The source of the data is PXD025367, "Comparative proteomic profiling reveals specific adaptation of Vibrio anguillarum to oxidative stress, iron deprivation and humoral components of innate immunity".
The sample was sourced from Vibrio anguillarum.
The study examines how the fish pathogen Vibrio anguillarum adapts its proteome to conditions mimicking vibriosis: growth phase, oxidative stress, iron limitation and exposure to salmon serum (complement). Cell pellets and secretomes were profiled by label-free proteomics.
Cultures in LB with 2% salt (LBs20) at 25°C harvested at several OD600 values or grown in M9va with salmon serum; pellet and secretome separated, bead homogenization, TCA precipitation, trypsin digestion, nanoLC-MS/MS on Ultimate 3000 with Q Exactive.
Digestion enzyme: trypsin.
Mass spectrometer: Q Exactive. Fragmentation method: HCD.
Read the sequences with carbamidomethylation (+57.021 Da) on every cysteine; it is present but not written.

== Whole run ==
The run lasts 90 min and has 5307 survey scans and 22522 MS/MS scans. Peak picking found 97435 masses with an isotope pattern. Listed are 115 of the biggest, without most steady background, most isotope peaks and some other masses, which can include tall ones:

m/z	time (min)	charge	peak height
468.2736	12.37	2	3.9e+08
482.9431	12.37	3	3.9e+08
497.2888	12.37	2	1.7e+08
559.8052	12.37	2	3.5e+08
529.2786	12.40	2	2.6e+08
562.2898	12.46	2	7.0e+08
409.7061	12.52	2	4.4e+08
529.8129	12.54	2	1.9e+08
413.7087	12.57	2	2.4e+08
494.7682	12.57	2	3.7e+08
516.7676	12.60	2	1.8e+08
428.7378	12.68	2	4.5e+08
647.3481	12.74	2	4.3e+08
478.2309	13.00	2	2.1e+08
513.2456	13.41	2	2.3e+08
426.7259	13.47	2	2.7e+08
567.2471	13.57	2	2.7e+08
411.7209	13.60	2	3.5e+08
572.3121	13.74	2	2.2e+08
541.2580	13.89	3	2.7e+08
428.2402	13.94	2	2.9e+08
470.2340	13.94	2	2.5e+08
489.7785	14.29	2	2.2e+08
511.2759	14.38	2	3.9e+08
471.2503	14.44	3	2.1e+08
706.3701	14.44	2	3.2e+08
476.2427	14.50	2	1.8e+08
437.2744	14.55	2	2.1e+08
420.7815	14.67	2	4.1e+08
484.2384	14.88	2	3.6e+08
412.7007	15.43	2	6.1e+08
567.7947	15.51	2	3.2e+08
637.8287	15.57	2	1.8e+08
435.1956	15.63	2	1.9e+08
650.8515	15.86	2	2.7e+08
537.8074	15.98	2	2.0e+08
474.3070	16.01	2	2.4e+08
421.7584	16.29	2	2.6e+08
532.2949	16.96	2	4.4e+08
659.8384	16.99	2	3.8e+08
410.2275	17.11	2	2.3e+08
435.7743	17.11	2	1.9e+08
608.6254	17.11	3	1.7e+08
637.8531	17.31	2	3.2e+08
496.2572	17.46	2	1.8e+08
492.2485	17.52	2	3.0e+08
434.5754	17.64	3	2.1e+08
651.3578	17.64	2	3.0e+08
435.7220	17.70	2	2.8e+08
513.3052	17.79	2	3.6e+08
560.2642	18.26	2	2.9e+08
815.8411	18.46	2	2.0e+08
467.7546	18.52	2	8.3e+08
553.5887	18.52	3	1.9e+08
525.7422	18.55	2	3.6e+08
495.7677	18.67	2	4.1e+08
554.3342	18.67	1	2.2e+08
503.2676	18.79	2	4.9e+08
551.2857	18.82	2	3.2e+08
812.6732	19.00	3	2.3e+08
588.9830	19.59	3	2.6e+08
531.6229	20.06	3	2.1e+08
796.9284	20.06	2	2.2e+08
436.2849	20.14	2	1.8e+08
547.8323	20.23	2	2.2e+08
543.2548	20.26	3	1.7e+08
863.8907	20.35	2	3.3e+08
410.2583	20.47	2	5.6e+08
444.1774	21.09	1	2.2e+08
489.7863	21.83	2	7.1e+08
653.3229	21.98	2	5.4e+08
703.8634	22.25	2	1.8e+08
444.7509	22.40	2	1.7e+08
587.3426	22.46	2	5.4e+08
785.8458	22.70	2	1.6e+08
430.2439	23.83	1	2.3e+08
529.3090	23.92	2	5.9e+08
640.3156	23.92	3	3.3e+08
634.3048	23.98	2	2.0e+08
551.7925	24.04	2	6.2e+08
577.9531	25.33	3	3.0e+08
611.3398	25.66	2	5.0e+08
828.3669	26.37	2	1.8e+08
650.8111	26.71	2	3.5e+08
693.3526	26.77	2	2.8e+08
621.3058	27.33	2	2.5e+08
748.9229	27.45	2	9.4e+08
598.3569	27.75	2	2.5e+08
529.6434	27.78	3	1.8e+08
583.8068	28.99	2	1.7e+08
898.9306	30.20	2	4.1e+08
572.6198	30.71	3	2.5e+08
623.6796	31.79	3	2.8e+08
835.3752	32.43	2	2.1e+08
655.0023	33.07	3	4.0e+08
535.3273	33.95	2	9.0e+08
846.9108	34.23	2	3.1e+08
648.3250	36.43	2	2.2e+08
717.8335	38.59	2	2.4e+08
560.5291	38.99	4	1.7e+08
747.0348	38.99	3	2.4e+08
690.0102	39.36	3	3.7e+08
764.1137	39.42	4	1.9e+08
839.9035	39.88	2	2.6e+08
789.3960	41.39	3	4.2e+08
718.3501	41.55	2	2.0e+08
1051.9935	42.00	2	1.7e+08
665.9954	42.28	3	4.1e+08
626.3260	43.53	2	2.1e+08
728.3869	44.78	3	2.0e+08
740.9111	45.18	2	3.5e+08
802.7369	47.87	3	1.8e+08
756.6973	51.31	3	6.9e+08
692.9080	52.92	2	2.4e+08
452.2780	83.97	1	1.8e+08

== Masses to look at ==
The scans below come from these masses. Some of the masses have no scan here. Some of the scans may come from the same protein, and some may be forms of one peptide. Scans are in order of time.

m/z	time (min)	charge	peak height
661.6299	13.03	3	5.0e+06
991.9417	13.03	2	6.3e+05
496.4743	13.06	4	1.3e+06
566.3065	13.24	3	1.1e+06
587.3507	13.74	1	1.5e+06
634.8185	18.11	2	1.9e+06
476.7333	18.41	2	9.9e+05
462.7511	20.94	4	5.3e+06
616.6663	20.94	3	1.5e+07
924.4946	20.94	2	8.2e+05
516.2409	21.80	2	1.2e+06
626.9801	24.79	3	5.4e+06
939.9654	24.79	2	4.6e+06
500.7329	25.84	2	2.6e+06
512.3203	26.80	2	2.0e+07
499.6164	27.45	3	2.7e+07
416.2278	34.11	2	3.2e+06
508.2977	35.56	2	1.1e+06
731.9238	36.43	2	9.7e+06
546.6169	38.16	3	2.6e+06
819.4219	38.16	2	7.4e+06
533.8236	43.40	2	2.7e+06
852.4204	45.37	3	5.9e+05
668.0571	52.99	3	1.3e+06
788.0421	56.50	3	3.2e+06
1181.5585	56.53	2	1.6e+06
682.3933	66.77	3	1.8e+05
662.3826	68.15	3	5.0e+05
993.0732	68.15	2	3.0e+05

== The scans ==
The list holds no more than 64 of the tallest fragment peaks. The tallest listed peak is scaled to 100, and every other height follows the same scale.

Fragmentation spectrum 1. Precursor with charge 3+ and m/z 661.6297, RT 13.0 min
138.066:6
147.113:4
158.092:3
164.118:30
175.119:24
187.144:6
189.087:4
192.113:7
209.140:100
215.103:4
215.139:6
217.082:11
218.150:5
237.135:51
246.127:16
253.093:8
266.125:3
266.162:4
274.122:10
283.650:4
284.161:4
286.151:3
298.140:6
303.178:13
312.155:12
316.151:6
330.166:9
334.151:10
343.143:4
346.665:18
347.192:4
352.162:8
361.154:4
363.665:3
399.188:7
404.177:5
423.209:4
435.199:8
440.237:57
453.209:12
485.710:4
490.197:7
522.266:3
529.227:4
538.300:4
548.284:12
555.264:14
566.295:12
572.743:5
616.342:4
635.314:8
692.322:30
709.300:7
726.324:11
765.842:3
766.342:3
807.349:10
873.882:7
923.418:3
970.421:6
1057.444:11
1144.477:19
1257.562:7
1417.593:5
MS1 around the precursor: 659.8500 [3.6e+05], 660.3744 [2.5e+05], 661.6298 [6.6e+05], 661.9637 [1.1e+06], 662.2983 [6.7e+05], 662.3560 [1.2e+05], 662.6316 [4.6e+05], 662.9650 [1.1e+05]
Fragment assignments:
- y_1-NH3, 158.092
- y_1, 175.119
- int TI-CO, 187.144
- int DT-CO, 189.087
- a_2, 209.140
- int VD, 215.103
- int TI, 215.139
- int DT, 217.082
- b_2, 237.135
- int IC-CO, 246.127
- int DH, 253.093
- int HQ, 266.125
- int IC, 274.122
- b_5^2, 283.650
- y_2-NH3, 286.151
- int VDT-H2O, 298.140
- y_2, 303.178
- int DTI-H2O, 312.155
- int VDT, 316.151
- int DTI, 330.166
- b_3-H2O, 334.151
- int CIS-H2O, 343.143
- y_5^2, 346.665
- b_3, 352.162
- int CIS, 361.154
- b_6^2, 363.665
- y_6^2, 404.177
- y_3-NH3, 423.209
- b_4-H2O, 435.199
- y_3, 440.237
- b_4, 453.209
- y_7^2, 485.710
- int DTIC, 490.197
- y_8^2, 529.227
- a_5, 538.300
- b_5-H2O, 548.284
- y_4, 555.264
- b_5, 566.295
- y_9^2, 572.743
- y_5, 692.322
- y_11^2, 709.300
- b_6, 726.324
- y_12^2, 765.842
- y_12^2 iso1, 766.342
- y_6, 807.349
- y_14^2, 873.882
- y_15^2, 923.418
- y_7, 970.421
- y_8, 1057.444
- y_9, 1144.477
- y_10, 1257.562
- y_11, 1417.593
Interpretation: HVDTICISSYDHDHQR (confidence 0.99)
From: Xanthine-guanine phosphoribosyltransferase (tet(34), A0ABD4QSQ2)

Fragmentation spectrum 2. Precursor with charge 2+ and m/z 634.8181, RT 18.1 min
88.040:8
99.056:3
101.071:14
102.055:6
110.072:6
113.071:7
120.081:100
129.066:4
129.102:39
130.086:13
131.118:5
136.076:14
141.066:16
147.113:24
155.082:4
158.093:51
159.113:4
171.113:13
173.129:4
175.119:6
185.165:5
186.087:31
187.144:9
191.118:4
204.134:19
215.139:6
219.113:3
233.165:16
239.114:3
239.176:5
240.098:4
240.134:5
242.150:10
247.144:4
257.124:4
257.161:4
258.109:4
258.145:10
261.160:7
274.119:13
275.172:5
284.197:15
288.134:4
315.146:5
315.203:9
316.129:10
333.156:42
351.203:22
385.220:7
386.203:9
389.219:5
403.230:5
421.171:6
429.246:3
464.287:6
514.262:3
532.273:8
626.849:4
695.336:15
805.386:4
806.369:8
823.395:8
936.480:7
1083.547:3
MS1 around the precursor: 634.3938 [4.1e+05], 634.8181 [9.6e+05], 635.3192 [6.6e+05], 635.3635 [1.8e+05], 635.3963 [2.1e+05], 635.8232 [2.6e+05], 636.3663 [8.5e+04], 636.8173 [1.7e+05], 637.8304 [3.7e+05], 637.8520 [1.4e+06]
Fragment assignments:
- imm Q, 101.071
- imm E, 102.055
- imm F, 120.081
- y_1-H2O, 129.102
- y_1-NH3, 130.086
- imm Y, 136.076
- y_1, 147.113
- a_2, 158.093
- b_2, 186.087
- int AF-CO, 191.118
- int AF, 219.113
- int FL-CO, 233.165
- int EQ-H2O, 240.098
- int LQ, 242.150
- int QQ, 257.124
- y_2-H2O, 257.161
- int EQ, 258.109
- y_2-NH3, 258.145
- int FL, 261.160
- y_2, 275.172
- b_3-H2O, 315.146
- b_3-NH3, 316.129
- b_3, 333.156
- y_3-H2O, 385.220
- y_3-NH3, 386.203
- int FLQ, 389.219
- y_3, 403.230
- int QYE, 421.171
- y_4-H2O, 514.262
- y_4, 532.273
- y_5, 695.336
- y_6-H2O, 805.386
- y_6-NH3, 806.369
- y_6, 823.395
- y_7, 936.480
- y_8, 1083.547
Interpretation: NAFLQYEQQK (confidence 0.99)
From: Magnesium transporter (ERJ77_11500, A0AAW4BHQ8)

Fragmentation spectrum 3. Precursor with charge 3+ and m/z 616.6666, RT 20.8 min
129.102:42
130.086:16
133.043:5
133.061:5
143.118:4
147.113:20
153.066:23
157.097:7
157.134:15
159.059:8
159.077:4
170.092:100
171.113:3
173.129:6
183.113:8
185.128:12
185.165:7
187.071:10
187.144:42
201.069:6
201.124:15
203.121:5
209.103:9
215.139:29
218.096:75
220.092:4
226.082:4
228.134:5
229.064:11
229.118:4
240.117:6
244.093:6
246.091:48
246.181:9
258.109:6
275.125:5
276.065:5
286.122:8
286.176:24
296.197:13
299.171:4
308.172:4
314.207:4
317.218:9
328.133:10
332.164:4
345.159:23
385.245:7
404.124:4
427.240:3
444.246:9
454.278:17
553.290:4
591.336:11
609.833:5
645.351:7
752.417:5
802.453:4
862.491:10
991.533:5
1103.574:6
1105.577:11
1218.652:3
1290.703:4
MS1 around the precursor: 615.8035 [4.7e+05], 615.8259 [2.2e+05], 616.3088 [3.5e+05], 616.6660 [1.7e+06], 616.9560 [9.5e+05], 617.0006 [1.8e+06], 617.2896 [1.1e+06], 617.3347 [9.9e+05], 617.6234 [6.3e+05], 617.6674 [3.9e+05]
Fragment assignments:
- y_1-H2O, 129.102
- y_1-NH3, 130.086
- y_1, 147.113
- a_2, 218.096
- b_2-NH3, 229.064
- b_2, 246.091
- y_2, 246.181
- int TIA, 286.176
- int VTI-H2O, 296.197
- int ALN, 299.171
- int HAV, 308.172
- int VTI, 314.207
- y_3, 317.218
- b_3-NH3, 328.133
- int MVT, 332.164
- b_3, 345.159
- int VTIA, 385.245
- y_4, 454.278
- y_10^2, 553.290
- y_5, 591.336
- y_11^2, 609.833
- y_12^2, 645.351
- y_14^2, 752.417
- y_8, 862.491
- y_9, 991.533
- y_10, 1105.577
- y_11, 1218.652
Interpretation: NMVTIALNEGTLHHAVK (confidence 0.99)
From: Small ribosomal subunit protein uS5 (rpsE, A0A191W6H3)

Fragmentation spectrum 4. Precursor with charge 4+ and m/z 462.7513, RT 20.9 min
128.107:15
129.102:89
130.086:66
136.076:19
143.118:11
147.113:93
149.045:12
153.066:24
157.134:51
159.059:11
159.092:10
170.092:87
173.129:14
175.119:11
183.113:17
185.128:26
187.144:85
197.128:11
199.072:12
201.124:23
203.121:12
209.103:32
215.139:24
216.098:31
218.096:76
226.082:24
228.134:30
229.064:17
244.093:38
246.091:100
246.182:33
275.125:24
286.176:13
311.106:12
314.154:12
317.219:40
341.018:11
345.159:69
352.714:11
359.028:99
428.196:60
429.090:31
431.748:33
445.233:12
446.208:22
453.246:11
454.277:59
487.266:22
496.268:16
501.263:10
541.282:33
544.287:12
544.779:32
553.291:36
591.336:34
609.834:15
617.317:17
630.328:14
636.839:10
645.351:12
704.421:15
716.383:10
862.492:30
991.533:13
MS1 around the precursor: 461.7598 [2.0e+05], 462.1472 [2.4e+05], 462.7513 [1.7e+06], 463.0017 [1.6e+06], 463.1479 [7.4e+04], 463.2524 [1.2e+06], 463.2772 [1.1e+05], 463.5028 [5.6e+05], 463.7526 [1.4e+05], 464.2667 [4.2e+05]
The same neutral mass as scan 3, at another charge and at about the same time. Recurring here: scan 3's y_3, y_4, y_5, y_8, y_9, y_10^2, y_11^2 and y_12^2.
Fragment assignments:
- y_1-H2O, 129.102
- y_1-NH3, 130.086
- y_1, 147.113
- int IA-CO, 157.134
- int VT-CO, 173.129
- int VT-H2O, 183.113
- int IA, 185.128
- int TI-CO, 187.144
- int TI-H2O, 197.128
- int VT, 201.124
- int HA, 209.103
- int TI, 215.139
- int NE-CO, 216.098
- a_2, 218.096
- int NE-H2O, 226.082
- int LN, 228.134
- b_2-NH3, 229.064
- int NE, 244.093
- b_2, 246.091
- y_2, 246.182
- int HH, 275.125
- int TIA, 286.176
- y_3, 317.219
- b_3, 345.159
- y_6^2, 352.714
- b_4-H2O, 428.196
- y_8^2, 431.748
- int HHAV, 445.233
- b_4, 446.208
- y_4, 454.277
- y_9-H2O^2, 487.266
- y_9^2, 496.268
- b_5-H2O, 541.282
- y_10-H2O^2, 544.287
- y_10-NH3^2, 544.779
- y_10^2, 553.291
- y_5, 591.336
- y_11^2, 609.834
- b_6, 630.328
- y_12-NH3^2, 636.839
- y_12^2, 645.351
- y_6, 704.421
- y_8, 862.492
- y_9, 991.533
Interpretation: NMVTIALNEGTLHHAVK (confidence 0.99)
From: Small ribosomal subunit protein uS5 (rpsE, A0A191W6H3)

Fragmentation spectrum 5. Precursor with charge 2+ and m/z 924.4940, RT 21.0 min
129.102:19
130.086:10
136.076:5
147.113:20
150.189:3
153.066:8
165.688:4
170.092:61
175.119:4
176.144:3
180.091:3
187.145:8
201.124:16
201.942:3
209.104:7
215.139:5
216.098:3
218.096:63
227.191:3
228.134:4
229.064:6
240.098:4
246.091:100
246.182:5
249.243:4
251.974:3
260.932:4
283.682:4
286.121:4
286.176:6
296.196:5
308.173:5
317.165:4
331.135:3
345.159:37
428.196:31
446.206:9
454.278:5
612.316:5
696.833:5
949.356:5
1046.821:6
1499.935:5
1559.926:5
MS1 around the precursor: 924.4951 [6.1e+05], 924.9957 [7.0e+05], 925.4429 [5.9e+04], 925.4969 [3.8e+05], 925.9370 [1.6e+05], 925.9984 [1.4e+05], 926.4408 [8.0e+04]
The same neutral mass as scan 4, in a different charge state and at about the same time. The peaks in common include scan 4's b_2, b_3, b_4, y_1, y_2 and y_4.
Fragment assignments:
- y_1-H2O, 129.102
- y_1-NH3, 130.086
- y_1, 147.113
- int TI-CO, 187.145
- int VT, 201.124
- int HA, 209.104
- int TI, 215.139
- a_2, 218.096
- int LN, 228.134
- b_2-NH3, 229.064
- b_2, 246.091
- y_2, 246.182
- int TIA, 286.176
- int HAV, 308.173
- a_3, 317.165
- b_3, 345.159
- b_4-H2O, 428.196
- b_4, 446.206
- y_4, 454.278
- b_6-H2O, 612.316
Interpretation: NMVTIALNEGTLHHAVK (confidence 0.90)
From: Small ribosomal subunit protein uS5 (rpsE, A0A191W6H3)

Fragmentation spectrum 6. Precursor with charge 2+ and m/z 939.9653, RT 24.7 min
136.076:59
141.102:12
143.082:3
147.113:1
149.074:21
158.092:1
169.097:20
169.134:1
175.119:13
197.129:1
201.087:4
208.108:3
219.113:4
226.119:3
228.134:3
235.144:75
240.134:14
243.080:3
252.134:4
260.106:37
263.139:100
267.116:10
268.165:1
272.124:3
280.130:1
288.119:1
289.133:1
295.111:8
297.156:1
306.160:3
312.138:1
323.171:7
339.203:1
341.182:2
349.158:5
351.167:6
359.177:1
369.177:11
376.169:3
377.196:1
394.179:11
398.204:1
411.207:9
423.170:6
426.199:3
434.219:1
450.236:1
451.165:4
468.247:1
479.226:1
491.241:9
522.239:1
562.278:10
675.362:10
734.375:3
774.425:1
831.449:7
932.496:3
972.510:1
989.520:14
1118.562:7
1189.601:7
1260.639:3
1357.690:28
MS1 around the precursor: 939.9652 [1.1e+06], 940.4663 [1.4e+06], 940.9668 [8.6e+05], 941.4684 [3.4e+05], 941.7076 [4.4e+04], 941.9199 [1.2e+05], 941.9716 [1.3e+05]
Fragment assignments:
- imm Y, 136.076
- int PA-CO, 141.102
- int AA, 143.082
- y_1-NH3, 158.092
- int PA, 169.097
- y_1, 175.119
- int AE, 201.087
- int QP, 226.119
- a_2, 235.144
- int PAA, 240.134
- int MQ, 260.106
- b_2, 263.139
- int YM-CO, 267.116
- int AAE, 272.124
- int EGT, 288.119
- y_2-NH3, 289.133
- int YM, 295.111
- int QPA, 297.156
- y_2, 306.160
- int PAAE, 369.177
- b_3-H2O, 376.169
- y_3, 377.196
- b_3, 394.179
- int YMQ, 423.170
- int PAAEG, 426.199
- y_4, 434.219
- y_5, 491.241
- b_4, 522.239
- y_6, 562.278
- y_7, 675.362
- y_16-H2O^2, 734.375
- y_8, 774.425
- y_9, 831.449
- y_10, 932.496
- y_11, 989.520
- y_12, 1118.562
- y_13, 1189.601
- y_14, 1260.639
- y_15, 1357.690
Interpretation: VYMQPAAEGTGVIAGGAMR (confidence 0.99)
From: Small ribosomal subunit protein uS5 (rpsE, A0A191W6H3)

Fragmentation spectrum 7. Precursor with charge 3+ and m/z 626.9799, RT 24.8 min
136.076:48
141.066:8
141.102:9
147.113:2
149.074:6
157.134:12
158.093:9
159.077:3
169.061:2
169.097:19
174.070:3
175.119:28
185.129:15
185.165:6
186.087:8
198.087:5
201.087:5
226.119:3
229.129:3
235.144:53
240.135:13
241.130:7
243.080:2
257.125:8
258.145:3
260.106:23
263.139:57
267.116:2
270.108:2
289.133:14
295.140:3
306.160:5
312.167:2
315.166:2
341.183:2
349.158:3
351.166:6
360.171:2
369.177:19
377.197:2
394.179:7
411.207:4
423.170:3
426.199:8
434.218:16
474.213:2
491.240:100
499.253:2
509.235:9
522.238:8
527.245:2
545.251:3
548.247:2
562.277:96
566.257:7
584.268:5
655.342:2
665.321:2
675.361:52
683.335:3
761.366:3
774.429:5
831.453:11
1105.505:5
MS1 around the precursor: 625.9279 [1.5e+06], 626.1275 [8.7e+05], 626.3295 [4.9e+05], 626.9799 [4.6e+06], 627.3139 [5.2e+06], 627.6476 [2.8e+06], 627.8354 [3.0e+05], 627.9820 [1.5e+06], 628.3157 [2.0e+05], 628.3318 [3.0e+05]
The same neutral mass as scan 6, at another charge and at about the same time. The peaks in common include scan 6's y_2, y_3, y_4, y_5, y_6, y_7, y_8 and y_9.
Fragment assignments:
- imm Y, 136.076
- int GT-H2O, 141.066
- int PA-CO, 141.102
- int IA-CO, 157.134
- y_1-NH3, 158.093
- int GT, 159.077
- int PA, 169.097
- y_1, 175.119
- int IA, 185.129
- int AGG, 186.087
- int AE, 201.087
- int QP, 226.119
- a_2, 235.144
- int PAA, 240.135
- int AGGA, 257.125
- int TGV, 258.145
- int MQ, 260.106
- b_2, 263.139
- y_2-NH3, 289.133
- y_2, 306.160
- int GTGV, 315.166
- y_3-NH3, 360.171
- int PAAE, 369.177
- y_3, 377.197
- b_3, 394.179
- int YMQ, 423.170
- int PAAEG, 426.199
- y_4, 434.218
- y_5-NH3, 474.213
- y_5, 491.240
- b_4, 522.238
- int PAAEGT, 527.245
- y_6-NH3, 545.251
- y_6, 562.277
- y_7, 675.361
- b_7, 761.366
- y_8, 774.429
- y_9, 831.453
- b_11, 1105.505
Interpretation: VYMQPAAEGTGVIAGGAMR (confidence 0.99)
From: Small ribosomal subunit protein uS5 (rpsE, A0A191W6H3)

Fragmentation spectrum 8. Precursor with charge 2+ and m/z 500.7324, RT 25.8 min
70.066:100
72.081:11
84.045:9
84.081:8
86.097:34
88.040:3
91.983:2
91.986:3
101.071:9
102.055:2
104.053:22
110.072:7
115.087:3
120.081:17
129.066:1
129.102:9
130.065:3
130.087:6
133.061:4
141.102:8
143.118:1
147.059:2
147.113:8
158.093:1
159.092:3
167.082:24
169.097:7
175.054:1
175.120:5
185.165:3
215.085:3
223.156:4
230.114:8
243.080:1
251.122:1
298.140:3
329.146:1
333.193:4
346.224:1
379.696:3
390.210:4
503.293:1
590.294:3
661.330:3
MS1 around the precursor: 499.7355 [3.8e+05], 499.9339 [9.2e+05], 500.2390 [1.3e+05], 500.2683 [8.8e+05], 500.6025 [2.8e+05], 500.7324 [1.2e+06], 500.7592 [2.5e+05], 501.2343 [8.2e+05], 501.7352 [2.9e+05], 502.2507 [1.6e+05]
Fragment assignments:
- imm P, 70.066
- a_1, 84.045
- imm K-NH3, 84.081
- imm Q, 101.071
- imm E, 102.055
- imm M, 104.053
- y_1-H2O, 129.102
- y_1-NH3, 130.087
- int PA-CO, 141.102
- y_1, 147.113
- imm W, 159.092
- int PA, 169.097
- a_2, 215.085
- b_2, 243.080
- int PAE, 298.140
- int AEQ, 329.146
- y_2, 333.193
- y_6^2, 379.696
- y_4, 590.294
- y_5, 661.330
Interpretation: [Gln->pyro-Glu]-QMPAEQWK (confidence 0.80)
From: Xanthine-guanine phosphoribosyltransferase (tet(34), A0ABD4QSQ2), if the peptide is right

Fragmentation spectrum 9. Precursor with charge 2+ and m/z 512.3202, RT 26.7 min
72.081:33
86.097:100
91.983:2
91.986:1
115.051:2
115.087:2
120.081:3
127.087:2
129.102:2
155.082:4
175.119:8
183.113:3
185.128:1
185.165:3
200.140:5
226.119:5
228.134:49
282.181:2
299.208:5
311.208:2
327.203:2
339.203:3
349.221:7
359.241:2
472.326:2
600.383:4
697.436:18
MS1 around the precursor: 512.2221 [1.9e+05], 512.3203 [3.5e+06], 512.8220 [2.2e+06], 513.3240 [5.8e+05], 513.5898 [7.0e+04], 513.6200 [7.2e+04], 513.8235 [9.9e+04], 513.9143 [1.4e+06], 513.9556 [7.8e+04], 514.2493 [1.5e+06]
Fragment assignments:
- imm V, 72.081
- imm L/I, 86.097
- b_2, 115.051
- int PG-CO, 127.087
- int PG, 155.082
- y_1, 175.119
- int AI, 185.128
- a_3, 200.140
- int PGA, 226.119
- b_3, 228.134
- a_4, 299.208
- b_4, 327.203
- int PGAI, 339.203
- y_7^2, 349.221
- y_3, 359.241
- y_4, 472.326
- y_6, 600.383
- y_7, 697.436
Interpretation: GGLVPGAILAR (confidence 0.99)
From: Xanthine-guanine phosphoribosyltransferase (tet(34), A0ABD4QSQ2)

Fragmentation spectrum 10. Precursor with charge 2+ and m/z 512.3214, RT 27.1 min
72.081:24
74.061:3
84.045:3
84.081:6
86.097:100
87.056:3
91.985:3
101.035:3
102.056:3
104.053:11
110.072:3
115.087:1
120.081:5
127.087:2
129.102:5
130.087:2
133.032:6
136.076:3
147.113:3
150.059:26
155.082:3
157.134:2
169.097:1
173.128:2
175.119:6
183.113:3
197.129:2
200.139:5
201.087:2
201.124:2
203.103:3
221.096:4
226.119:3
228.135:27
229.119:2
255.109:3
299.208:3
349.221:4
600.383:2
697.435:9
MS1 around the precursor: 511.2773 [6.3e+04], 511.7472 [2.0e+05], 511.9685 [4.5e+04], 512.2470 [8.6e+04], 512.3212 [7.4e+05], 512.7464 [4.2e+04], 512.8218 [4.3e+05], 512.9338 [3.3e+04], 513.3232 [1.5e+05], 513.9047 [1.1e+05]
The same precursor as scan 9 and at about the same time. Recurring here: that scan's b_3, y_1, y_6, y_7 and y_7^2.
Fragment assignments:
- imm V, 72.081
- imm L/I, 86.097
- a_2, 87.056
- int PG-CO, 127.087
- int PG, 155.082
- y_1, 175.119
- int VP, 197.129
- a_3, 200.139
- int PGA, 226.119
- b_3, 228.135
- y_7^2, 349.221
- y_6, 600.383
- y_7, 697.435
Interpretation: GGLVPGAILAR (confidence 0.90)
From: Xanthine-guanine phosphoribosyltransferase (tet(34), A0ABD4QSQ2)

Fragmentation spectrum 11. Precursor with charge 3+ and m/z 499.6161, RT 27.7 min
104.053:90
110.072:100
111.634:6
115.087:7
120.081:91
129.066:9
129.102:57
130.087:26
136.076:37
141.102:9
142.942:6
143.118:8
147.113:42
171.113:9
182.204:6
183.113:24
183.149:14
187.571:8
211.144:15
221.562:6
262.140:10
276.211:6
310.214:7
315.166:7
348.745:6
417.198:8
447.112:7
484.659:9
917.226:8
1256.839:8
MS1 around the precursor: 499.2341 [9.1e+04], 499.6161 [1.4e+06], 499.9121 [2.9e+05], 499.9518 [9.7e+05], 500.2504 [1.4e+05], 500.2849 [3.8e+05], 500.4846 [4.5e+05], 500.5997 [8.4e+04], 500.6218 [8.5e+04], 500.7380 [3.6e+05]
Fragment assignments: -
Interpretation: unknown

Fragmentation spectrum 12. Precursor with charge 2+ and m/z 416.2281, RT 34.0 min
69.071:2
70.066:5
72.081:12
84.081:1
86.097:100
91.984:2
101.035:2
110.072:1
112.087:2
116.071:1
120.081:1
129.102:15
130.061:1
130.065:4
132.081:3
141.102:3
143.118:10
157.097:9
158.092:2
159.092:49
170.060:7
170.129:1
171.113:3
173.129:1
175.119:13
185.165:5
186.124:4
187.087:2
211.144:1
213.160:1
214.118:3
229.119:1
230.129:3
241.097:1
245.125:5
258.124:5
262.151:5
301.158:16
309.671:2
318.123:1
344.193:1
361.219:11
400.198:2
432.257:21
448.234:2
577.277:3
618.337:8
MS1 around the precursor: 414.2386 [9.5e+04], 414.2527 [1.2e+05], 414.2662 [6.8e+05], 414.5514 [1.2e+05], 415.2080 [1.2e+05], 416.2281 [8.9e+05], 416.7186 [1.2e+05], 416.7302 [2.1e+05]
Fragment assignments:
- imm V, 72.081
- imm L/I, 86.097
- b_1, 101.035
- imm R-NH3, 112.087
- int AV-CO, 143.118
- y_1-NH3, 158.092
- imm W, 159.092
- int AV, 171.113
- y_1, 175.119
- a_2, 186.124
- b_2, 214.118
- int WA-CO, 230.129
- y_2-NH3, 245.125
- int WA, 258.124
- y_2, 262.151
- y_5-NH3^2, 301.158
- y_5^2, 309.671
- y_3-NH3, 344.193
- y_3, 361.219
- b_3, 400.198
- y_4, 432.257
- y_5, 618.337
Interpretation: [Carbamyl]-GIWAVSR (confidence 0.90)
From: Xanthine-guanine phosphoribosyltransferase (tet(34), A0ABD4QSQ2)

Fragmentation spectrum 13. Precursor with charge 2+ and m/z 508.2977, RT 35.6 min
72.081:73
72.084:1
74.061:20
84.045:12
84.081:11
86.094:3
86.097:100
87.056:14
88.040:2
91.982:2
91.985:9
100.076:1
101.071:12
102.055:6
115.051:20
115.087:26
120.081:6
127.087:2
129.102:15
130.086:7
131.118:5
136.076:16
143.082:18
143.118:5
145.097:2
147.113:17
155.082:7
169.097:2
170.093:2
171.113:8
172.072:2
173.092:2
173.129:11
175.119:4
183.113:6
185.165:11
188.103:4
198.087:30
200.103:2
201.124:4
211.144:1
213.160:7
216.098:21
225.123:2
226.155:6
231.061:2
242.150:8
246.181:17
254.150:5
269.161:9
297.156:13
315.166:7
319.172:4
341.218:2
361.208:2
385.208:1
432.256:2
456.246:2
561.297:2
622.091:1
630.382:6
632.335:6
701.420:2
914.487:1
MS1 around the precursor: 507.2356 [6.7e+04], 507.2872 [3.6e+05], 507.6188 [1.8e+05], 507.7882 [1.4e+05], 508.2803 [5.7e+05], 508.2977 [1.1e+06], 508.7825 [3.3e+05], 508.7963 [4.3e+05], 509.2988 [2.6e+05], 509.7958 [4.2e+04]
Fragment assignments:
- imm V, 72.081
- imm T, 74.061
- imm K-NH3, 84.081
- imm L/I, 86.097
- a_1, 87.056
- imm D, 88.040
- b_1, 115.051
- y_1-H2O, 129.102
- y_1-NH3, 130.086
- int VA-CO, 143.118
- y_1, 147.113
- int VA, 171.113
- int TV-CO, 173.129
- int TV-H2O, 183.113
- int LV-CO, 185.165
- a_2, 188.103
- b_2-H2O, 198.087
- int TV, 201.124
- int LV, 213.160
- b_2, 216.098
- int AGL, 242.150
- y_2, 246.181
- b_3-H2O, 297.156
- b_3, 315.166
- int VAGL, 341.218
- y_3, 361.208
- int GLVD, 385.208
- y_6, 630.382
- y_7, 701.420
Interpretation: [Carbamyl]-ATVAGLVDVK (confidence 0.85)
From: Small ribosomal subunit protein uS5 (rpsE, A0A191W6H3)

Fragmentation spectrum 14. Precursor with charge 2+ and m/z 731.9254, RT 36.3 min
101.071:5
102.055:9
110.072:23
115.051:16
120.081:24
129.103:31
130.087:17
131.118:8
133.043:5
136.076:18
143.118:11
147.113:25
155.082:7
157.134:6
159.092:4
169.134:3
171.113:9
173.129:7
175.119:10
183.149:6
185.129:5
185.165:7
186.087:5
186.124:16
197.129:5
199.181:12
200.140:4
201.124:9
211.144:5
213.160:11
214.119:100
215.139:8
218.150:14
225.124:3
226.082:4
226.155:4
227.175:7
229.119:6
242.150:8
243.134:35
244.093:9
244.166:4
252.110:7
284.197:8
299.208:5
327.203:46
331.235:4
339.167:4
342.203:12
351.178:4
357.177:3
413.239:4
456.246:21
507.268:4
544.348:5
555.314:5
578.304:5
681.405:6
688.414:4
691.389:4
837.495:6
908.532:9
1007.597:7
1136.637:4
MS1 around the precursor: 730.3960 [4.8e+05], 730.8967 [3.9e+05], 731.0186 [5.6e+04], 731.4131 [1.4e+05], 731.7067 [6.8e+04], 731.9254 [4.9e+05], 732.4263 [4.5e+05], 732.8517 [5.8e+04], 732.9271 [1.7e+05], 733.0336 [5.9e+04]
Fragment assignments:
- imm E, 102.055
- imm H, 110.072
- b_1, 115.051
- y_1-H2O, 129.103
- y_1-NH3, 130.087
- int VA-CO, 143.118
- y_1, 147.113
- int LA-CO, 157.134
- int VA, 171.113
- int LA, 185.129
- int VL-CO, 185.165
- a_2, 186.124
- y_2-H2O, 200.140
- y_2-NH3, 201.124
- int VL, 213.160
- b_2, 214.119
- int LE-CO, 215.139
- y_2, 218.150
- int LE-H2O, 225.124
- int EV, 229.119
- int LE, 243.134
- int HN, 252.110
- int VLA, 284.197
- a_3, 299.208
- b_3, 327.203
- y_3, 331.235
- int VLE, 342.203
- int VHN, 351.178
- int EVAG, 357.177
- int LEVA, 413.239
- b_4, 456.246
- y_5, 544.348
- b_5, 555.314
- y_6, 681.405
- y_8, 837.495
- y_9, 908.532
- y_10, 1007.597
- y_11, 1136.637
Interpretation: [Carbamyl]-AVLEVAGVHNVLAK (confidence 0.90)
From: Small ribosomal subunit protein uS5 (rpsE, A0A191W6H3)

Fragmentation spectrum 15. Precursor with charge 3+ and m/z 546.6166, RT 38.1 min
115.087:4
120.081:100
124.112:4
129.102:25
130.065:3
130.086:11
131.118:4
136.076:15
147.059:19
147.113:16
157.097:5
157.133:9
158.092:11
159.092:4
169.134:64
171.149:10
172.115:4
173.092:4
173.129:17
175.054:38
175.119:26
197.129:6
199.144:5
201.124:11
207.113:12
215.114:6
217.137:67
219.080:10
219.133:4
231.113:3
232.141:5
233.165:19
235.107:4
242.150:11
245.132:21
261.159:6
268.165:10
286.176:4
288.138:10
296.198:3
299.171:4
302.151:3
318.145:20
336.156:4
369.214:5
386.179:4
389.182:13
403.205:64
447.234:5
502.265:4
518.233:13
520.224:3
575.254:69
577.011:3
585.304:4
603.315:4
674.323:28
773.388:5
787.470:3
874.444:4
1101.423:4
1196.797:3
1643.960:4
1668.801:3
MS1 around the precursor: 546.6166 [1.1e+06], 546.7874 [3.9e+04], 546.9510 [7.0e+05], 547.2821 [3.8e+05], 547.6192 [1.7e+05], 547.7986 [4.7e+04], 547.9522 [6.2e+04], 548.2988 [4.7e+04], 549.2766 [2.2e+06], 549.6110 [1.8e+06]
Fragment assignments:
- imm F, 120.081
- int VG-CO, 129.102
- int VG, 157.097
- y_1-NH3, 158.092
- int VV-CO, 171.149
- int TA, 173.092
- int TV-CO, 173.129
- y_1, 175.119
- int VV, 199.144
- int TV, 201.124
- int SF-CO, 207.113
- y_2-NH3, 215.114
- a_2, 217.137
- int MS, 219.080
- y_2, 232.141
- int SF, 235.107
- b_2, 245.132
- int TAL-H2O, 268.165
- int TAL, 286.176
- int SFT-H2O, 318.145
- int SFT, 336.156
- y_4-NH3, 386.179
- y_4, 403.205
- y_5, 518.233
- y_6, 575.254
- y_7, 674.323
- y_8, 773.388
- y_9, 874.444
Interpretation: IMSFTALTVVGDGNGR (confidence 0.99)
From: Small ribosomal subunit protein uS5 (rpsE, A0A191W6H3)

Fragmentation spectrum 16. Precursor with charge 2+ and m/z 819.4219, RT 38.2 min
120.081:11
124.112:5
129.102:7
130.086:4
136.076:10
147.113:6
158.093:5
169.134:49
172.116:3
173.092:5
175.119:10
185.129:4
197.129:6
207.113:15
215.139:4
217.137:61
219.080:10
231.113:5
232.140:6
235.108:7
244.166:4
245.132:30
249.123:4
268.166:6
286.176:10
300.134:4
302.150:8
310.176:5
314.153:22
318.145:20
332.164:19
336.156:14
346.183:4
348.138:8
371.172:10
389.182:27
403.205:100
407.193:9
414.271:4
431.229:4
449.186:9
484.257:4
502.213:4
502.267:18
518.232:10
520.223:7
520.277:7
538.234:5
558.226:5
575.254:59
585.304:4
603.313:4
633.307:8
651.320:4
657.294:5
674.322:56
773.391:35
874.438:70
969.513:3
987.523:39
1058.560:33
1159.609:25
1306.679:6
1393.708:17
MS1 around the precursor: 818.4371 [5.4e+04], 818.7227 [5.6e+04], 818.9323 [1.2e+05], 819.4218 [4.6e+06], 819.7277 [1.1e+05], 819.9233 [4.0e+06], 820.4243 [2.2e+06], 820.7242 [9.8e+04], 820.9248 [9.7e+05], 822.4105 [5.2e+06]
Same neutral mass as scan 15, at another charge and at about the same time. The peaks in common include that scan's y_1, y_2, y_4, y_5, y_6, y_7, y_8 and y_9.
Fragment assignments:
- imm F, 120.081
- y_1-NH3, 158.093
- int TA, 173.092
- y_1, 175.119
- int AL, 185.129
- int LT-H2O, 197.129
- int SF-CO, 207.113
- int LT, 215.139
- a_2, 217.137
- int MS, 219.080
- int FT-H2O, 231.113
- y_2, 232.140
- int SF, 235.108
- b_2, 245.132
- int FT, 249.123
- int TAL-H2O, 268.166
- int TAL, 286.176
- b_3-H2O, 314.153
- int SFT-H2O, 318.145
- b_3, 332.164
- int SFT, 336.156
- y_3, 346.183
- y_4, 403.205
- int SFTA, 407.193
- y_5, 518.232
- y_6-NH3, 558.226
- y_6, 575.254
- b_6-H2O, 633.307
- b_6, 651.320
- y_7-NH3, 657.294
- y_7, 674.322
- y_8, 773.391
- y_9, 874.438
- y_10-H2O, 969.513
- y_10, 987.523
- y_11, 1058.560
- y_12, 1159.609
- y_13, 1306.679
- y_14, 1393.708
Interpretation: IMSFTALTVVGDGNGR (confidence 0.99)
From: Small ribosomal subunit protein uS5 (rpsE, A0A191W6H3)

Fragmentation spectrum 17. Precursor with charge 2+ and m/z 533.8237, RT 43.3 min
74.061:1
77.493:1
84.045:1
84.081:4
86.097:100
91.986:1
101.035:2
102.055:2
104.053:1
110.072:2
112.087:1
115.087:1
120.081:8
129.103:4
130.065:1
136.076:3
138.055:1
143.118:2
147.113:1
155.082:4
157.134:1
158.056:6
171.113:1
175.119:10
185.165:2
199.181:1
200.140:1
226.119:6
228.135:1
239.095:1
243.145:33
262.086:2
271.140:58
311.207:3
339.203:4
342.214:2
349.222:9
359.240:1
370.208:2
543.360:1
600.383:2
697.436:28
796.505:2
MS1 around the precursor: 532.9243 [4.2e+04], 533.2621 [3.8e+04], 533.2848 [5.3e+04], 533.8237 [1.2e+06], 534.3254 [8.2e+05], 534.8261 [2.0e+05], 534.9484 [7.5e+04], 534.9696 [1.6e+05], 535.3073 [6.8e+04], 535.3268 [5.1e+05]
Compared with scan 10, the neutral mass is about 43.00 Da heavier. Recurring here: that scan's y_1, y_6, y_7 and y_7^2. Moved by the same mass: that scan's b_3 to 271.140.
Fragment assignments:
- imm L/I, 86.097
- b_1, 101.035
- imm R-NH3, 112.087
- int GL-CO, 143.118
- int PG, 155.082
- b_2, 158.056
- int GL, 171.113
- y_1, 175.119
- int PGA, 226.119
- a_3, 243.145
- b_3, 271.140
- int PGAI, 339.203
- y_3-NH3, 342.214
- y_7^2, 349.222
- y_3, 359.240
- b_4, 370.208
- y_5, 543.360
- y_6, 600.383
- y_7, 697.436
- y_8, 796.505
Interpretation: [Carbamyl]-GGLVPGAILAR (confidence 0.85)
From: Xanthine-guanine phosphoribosyltransferase (tet(34), A0ABD4QSQ2)

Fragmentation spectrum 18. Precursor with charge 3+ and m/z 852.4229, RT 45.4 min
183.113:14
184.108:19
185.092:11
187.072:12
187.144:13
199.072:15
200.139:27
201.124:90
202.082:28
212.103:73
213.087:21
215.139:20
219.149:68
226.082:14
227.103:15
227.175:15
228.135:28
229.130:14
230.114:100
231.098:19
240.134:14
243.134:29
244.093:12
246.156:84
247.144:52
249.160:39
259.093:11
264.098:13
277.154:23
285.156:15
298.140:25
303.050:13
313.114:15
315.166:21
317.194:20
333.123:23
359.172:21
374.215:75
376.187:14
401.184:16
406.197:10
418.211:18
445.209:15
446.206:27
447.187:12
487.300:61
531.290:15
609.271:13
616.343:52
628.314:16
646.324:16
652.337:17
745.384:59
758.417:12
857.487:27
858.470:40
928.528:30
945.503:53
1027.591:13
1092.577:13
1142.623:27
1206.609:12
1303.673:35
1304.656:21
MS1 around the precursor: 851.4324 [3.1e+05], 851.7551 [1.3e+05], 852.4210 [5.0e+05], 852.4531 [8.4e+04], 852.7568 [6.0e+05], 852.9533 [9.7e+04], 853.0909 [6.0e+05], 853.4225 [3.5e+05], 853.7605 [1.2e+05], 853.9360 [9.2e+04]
Fragment assignments:
- b_2-H2O, 183.113
- b_2, 201.124
- y_2-NH3, 229.130
- y_2, 246.156
- int SNI, 315.166
- y_3, 317.194
- int MSN, 333.123
- int PNF, 359.172
- y_4, 374.215
- b_4-H2O, 401.184
- int YIE, 406.197
- int MSNI, 446.206
- y_5, 487.300
- y_6, 616.343
- b_6-H2O, 628.314
- b_6, 646.324
- y_12^2, 652.337
- y_7, 745.384
- y_8, 858.470
- y_9, 945.503
- y_10, 1092.577
- y_11, 1206.609
- y_12, 1303.673
Interpretation: TVMSNIYIENSPNFSLEEIGAAR (confidence 0.99)
From: Magnesium transporter (ERJ77_11500, A0AAW4BHQ8)

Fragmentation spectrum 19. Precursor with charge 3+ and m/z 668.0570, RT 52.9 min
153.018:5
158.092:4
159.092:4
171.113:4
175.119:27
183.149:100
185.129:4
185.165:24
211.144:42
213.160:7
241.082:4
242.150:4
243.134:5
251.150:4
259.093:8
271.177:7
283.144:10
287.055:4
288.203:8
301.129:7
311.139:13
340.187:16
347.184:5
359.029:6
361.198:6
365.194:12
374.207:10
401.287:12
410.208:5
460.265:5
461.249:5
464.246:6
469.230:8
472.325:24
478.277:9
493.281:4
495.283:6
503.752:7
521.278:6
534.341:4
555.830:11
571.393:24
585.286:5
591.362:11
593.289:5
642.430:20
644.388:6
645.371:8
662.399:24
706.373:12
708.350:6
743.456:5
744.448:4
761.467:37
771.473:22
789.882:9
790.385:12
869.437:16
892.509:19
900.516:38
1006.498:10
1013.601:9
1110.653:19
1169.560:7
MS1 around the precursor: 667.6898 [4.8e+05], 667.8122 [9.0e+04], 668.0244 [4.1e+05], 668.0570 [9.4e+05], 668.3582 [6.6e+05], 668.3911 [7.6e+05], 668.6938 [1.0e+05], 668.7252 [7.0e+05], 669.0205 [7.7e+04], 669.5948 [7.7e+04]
Fragment assignments:
- y_1-NH3, 158.092
- int AV, 171.113
- y_1, 175.119
- int PI-CO, 183.149
- int LA, 185.129
- int PI, 211.144
- int EE-H2O, 241.082
- int AVA, 242.150
- int IE, 243.134
- int HL, 251.150
- int EE, 259.093
- y_2-NH3, 271.177
- y_2, 288.203
- int PIE, 340.187
- b_3-H2O, 347.184
- b_3, 365.194
- y_3, 401.287
- b_4-H2O, 460.265
- b_4-NH3, 461.249
- int PIEE, 469.230
- y_4, 472.325
- b_4, 478.277
- b_9^2, 495.283
- y_10^2, 555.830
- y_5, 571.393
- b_5, 591.362
- y_6, 642.430
- b_6-H2O, 644.388
- b_6-NH3, 645.371
- b_6, 662.399
- b_7-H2O, 743.456
- b_7-NH3, 744.448
- b_7, 761.467
- y_7, 771.473
- b_8, 892.509
- y_8, 900.516
- y_9, 1013.601
- y_10, 1110.653
Interpretation: QVHLLAVMPIEEAVAILR (confidence 0.99)
From: Magnesium transporter (ERJ77_11500, A0AAW4BHQ8)
Likely interfering peptide: VLPIYFVYHYLETTSR, 3+, precursor 667.69. Ions: b_2 213.160, y_4 464.246, y_5 593.289, y_6 706.373, y_7 869.437, y_8 1006.498, y_9 1169.560

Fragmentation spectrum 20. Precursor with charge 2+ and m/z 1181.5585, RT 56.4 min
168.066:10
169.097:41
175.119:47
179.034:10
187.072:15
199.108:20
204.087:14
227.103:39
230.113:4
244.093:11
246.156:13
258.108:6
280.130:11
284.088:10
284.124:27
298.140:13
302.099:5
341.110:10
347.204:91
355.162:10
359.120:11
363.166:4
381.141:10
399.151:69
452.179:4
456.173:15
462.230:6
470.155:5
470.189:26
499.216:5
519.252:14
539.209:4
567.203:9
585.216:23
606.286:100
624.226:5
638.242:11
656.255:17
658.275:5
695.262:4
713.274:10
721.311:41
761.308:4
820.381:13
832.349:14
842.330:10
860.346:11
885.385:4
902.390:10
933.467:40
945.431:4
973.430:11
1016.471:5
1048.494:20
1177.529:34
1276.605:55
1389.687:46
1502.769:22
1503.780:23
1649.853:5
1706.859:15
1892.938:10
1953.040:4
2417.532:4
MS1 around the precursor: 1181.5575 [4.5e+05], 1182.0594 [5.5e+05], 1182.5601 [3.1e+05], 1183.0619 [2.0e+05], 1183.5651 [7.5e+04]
Fragment assignments:
- b_2, 169.097
- y_1, 175.119
- int EG, 187.072
- int PE-CO, 199.108
- int PE, 227.103
- int GEG, 244.093
- y_2, 246.156
- b_3-H2O, 280.130
- int EGD-H2O, 284.088
- int PEG, 284.124
- b_3, 298.140
- int EGD, 302.099
- y_3, 347.204
- b_4, 355.162
- int EGDG, 359.120
- int PEGD, 399.151
- b_5-H2O, 452.179
- int PEGDG, 456.173
- y_4, 462.230
- b_5, 470.189
- y_5, 519.252
- int PEGDGE, 585.216
- y_6, 606.286
- b_7-H2O, 638.242
- b_7, 656.255
- b_8-H2O, 695.262
- b_8, 713.274
- y_7, 721.311
- y_8, 820.381
- a_9, 832.349
- b_9-H2O, 842.330
- b_9, 860.346
- y_9, 933.467
- a_10, 945.431
- b_10, 973.430
- y_10, 1048.494
- y_11, 1177.529
- y_12, 1276.605
- y_13, 1389.687
- y_14, 1502.769
- y_14 iso1, 1503.780
- y_15, 1649.853
- y_16, 1706.859
- y_18, 1892.938
Interpretation: APEGDGEGFLIVEDLVDSGDTAR (confidence 0.99)
From: Xanthine-guanine phosphoribosyltransferase (tet(34), A0ABD4QSQ2)

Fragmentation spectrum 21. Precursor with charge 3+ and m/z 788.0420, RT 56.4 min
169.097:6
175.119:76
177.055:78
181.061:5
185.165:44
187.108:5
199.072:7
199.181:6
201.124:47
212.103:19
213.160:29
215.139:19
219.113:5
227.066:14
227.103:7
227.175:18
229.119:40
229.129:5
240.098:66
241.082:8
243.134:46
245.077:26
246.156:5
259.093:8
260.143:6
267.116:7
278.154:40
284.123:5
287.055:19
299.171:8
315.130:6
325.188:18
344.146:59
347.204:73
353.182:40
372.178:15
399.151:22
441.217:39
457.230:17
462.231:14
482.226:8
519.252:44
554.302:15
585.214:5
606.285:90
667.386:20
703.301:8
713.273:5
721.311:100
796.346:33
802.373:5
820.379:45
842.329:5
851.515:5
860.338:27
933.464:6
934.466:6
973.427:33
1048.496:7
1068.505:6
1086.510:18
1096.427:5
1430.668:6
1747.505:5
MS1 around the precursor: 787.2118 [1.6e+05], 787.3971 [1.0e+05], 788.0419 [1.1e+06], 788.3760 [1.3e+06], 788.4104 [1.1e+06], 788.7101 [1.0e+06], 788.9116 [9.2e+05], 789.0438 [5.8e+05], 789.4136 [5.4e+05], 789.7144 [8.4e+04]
Same neutral mass as scan 20, at another charge and at about the same time. The peaks in common include that scan's y_3, y_4, y_5, y_6, y_7, y_8, y_9 and y_10.
Fragment assignments:
- b_2, 169.097
- y_1, 175.119
- y_2-NH3, 229.129
- y_2, 246.156
- int PEG, 284.123
- int VED, 344.146
- y_3, 347.204
- int PEGD, 399.151
- int IVED, 457.230
- y_4, 462.231
- y_5, 519.252
- int PEGDGE, 585.214
- y_6, 606.285
- y_7-H2O, 703.301
- b_8, 713.273
- y_7, 721.311
- y_8-H2O, 802.373
- y_8, 820.379
- b_9-H2O, 842.329
- b_9, 860.338
- y_9, 933.464
- y_9 iso1, 934.466
- b_10, 973.427
- y_10, 1048.496
- b_11-H2O, 1068.505
- b_11, 1086.510
Interpretation: APEGDGEGFLIVEDLVDSGDTAR (confidence 0.99)
From: Xanthine-guanine phosphoribosyltransferase (tet(34), A0ABD4QSQ2)

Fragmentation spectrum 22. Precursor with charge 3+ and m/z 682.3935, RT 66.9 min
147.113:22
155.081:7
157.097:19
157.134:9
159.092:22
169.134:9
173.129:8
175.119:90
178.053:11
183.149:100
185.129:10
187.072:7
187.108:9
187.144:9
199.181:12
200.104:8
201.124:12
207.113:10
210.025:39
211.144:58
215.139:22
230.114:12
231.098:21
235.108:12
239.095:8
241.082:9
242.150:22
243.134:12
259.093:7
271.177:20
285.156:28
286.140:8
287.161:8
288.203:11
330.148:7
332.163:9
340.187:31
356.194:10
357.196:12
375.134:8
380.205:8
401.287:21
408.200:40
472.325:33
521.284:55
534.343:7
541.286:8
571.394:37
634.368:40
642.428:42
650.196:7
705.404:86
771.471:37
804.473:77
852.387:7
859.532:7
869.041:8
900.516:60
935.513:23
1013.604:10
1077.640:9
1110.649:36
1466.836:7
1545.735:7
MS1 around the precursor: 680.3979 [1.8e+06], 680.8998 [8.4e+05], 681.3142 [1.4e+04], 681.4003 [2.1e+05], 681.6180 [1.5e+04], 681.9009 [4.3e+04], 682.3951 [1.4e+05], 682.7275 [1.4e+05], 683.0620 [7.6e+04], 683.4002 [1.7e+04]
Compared with scan 19, the neutral mass is about 43.01 Da heavier. Shared peaks include scan 19's y_3, y_4, y_5, y_6, y_7, y_8, y_9 and y_10. Moved by the same mass: scan 19's b_3 to 408.200, b_4 to 521.284, b_5 to 634.368, b_6 to 705.404, b_7 to 804.473.
Fragment assignments:
- int LA-CO, 157.134
- y_1, 175.119
- int PI-CO, 183.149
- int LA, 185.129
- int PI, 211.144
- int IE-CO, 215.139
- int EE-CO, 231.098
- int EE-H2O, 241.082
- int AVA, 242.150
- int IE, 243.134
- int EE, 259.093
- y_2-NH3, 271.177
- y_2, 288.203
- int PIE, 340.187
- a_3, 380.205
- y_3, 401.287
- b_3, 408.200
- y_4, 472.325
- b_4, 521.284
- y_5, 571.394
- b_5, 634.368
- y_6, 642.428
- b_6, 705.404
- y_7, 771.471
- b_7, 804.473
- y_8, 900.516
- b_8, 935.513
- y_9, 1013.604
- y_10, 1110.649
Interpretation: [Carbamyl]-QVHLLAVMPIEEAVAILR (confidence 0.90)
From: Magnesium transporter (ERJ77_11500, A0AAW4BHQ8)

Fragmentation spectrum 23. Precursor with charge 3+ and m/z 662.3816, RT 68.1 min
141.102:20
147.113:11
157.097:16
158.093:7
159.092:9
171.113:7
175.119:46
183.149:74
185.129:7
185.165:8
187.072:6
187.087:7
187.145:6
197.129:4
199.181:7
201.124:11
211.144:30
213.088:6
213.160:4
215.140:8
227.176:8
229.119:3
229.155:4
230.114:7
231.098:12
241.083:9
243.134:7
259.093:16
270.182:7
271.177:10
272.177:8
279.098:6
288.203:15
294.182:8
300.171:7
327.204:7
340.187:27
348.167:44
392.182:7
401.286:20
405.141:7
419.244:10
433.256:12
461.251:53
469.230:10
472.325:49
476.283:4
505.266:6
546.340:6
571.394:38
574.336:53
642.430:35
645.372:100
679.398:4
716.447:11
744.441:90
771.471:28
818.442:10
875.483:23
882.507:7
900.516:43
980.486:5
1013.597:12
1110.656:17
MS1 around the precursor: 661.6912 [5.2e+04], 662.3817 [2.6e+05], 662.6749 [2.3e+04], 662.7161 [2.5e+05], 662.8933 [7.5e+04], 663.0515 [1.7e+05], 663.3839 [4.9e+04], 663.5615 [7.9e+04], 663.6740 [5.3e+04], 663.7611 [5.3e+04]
Against scan 19, the neutral mass is about 17.03 Da lighter. Shared peaks include scan 19's y_3, y_4, y_5, y_6, y_7, y_8, y_9 and y_10. Moved by the same mass: that scan's b_3 to 348.167, b_4 to 461.251, b_5 to 574.336, b_6 to 645.372, b_7 to 744.441.
Fragment assignments:
- y_1-NH3, 158.093
- int AV, 171.113
- y_1, 175.119
- int PI-CO, 183.149
- int LA, 185.129
- int LL-CO, 199.181
- int PI, 211.144
- int IE-CO, 215.140
- int LL, 227.176
- int EE-CO, 231.098
- int EE-H2O, 241.083
- int IE, 243.134
- int EE, 259.093
- y_2-NH3, 271.177
- y_2, 288.203
- int PIE, 340.187
- b_3, 348.167
- y_3, 401.286
- a_4, 433.256
- b_4, 461.251
- int PIEE, 469.230
- y_4, 472.325
- a_5, 546.340
- y_5, 571.394
- b_5, 574.336
- y_6, 642.430
- b_6, 645.372
- a_7, 716.447
- b_7, 744.441
- y_7, 771.471
- b_8, 875.483
- y_8-H2O, 882.507
- y_8, 900.516
- y_9, 1013.597
- y_10, 1110.656
Interpretation: [Gln->pyro-Glu]-QVHLLAVMPIEEAVAILR (confidence 0.99)
From: Magnesium transporter (ERJ77_11500, A0AAW4BHQ8)

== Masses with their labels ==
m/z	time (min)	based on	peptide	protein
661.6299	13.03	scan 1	HVDTICISSYDHDHQR	tet(34)
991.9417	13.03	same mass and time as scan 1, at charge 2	HVDTICISSYDHDHQR	tet(34)
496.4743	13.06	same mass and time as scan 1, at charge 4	HVDTICISSYDHDHQR	tet(34)
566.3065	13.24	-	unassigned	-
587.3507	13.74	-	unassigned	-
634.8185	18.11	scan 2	NAFLQYEQQK	Magnesium transporter (A0AAW4BHQ8)
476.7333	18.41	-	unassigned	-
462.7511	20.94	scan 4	NMVTIALNEGTLHHAVK	rpsE
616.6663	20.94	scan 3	NMVTIALNEGTLHHAVK	rpsE
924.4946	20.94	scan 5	NMVTIALNEGTLHHAVK	rpsE
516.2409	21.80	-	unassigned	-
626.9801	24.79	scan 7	VYMQPAAEGTGVIAGGAMR	rpsE
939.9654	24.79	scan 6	VYMQPAAEGTGVIAGGAMR	rpsE
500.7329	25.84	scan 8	[Gln->pyro-Glu]-QMPAEQWK (uncertain)	tet(34), if the peptide is right
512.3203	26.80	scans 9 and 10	GGLVPGAILAR	tet(34)
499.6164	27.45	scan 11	unassigned	-
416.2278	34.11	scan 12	[Carbamyl]-GIWAVSR	tet(34)
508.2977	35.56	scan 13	[Carbamyl]-ATVAGLVDVK	rpsE
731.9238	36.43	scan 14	[Carbamyl]-AVLEVAGVHNVLAK	rpsE
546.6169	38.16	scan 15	IMSFTALTVVGDGNGR	rpsE
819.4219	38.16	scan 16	IMSFTALTVVGDGNGR	rpsE
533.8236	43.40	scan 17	[Carbamyl]-GGLVPGAILAR	tet(34)
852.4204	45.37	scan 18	TVMSNIYIENSPNFSLEEIGAAR	Magnesium transporter (A0AAW4BHQ8)
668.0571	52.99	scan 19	QVHLLAVMPIEEAVAILR	Magnesium transporter (A0AAW4BHQ8)
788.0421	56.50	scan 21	APEGDGEGFLIVEDLVDSGDTAR	tet(34)
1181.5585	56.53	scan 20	APEGDGEGFLIVEDLVDSGDTAR	tet(34)
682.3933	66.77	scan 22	[Carbamyl]-QVHLLAVMPIEEAVAILR	Magnesium transporter (A0AAW4BHQ8)
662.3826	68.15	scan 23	[Gln->pyro-Glu]-QVHLLAVMPIEEAVAILR	Magnesium transporter (A0AAW4BHQ8)
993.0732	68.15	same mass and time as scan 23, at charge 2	[Gln->pyro-Glu]-QVHLLAVMPIEEAVAILR	Magnesium transporter (A0AAW4BHQ8)

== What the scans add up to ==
- Scans 1, 9, 10, 12, 17, 20 and 21: 4 peptides of Xanthine-guanine phosphoribosyltransferase (tet(34), A0ABD4QSQ2). These scans cover residues 31-48, 54-69 and 76-98 of its 154 residues. Scan 8 may belong here too.
- Scans 2, 18, 19, 22 and 23: 3 peptides of Magnesium transporter (ERJ77_11500, A0AAW4BHQ8). These scans cover residues 2-52 of its 281 residues.
- Scans 3, 4, 5, 6, 7, 13, 14, 15 and 16: 5 peptides of Small ribosomal subunit protein uS5 (rpsE, A0A191W6H3). These scans cover residues 30-45, 70-86, 94-126 and 139-148 of its 166 residues.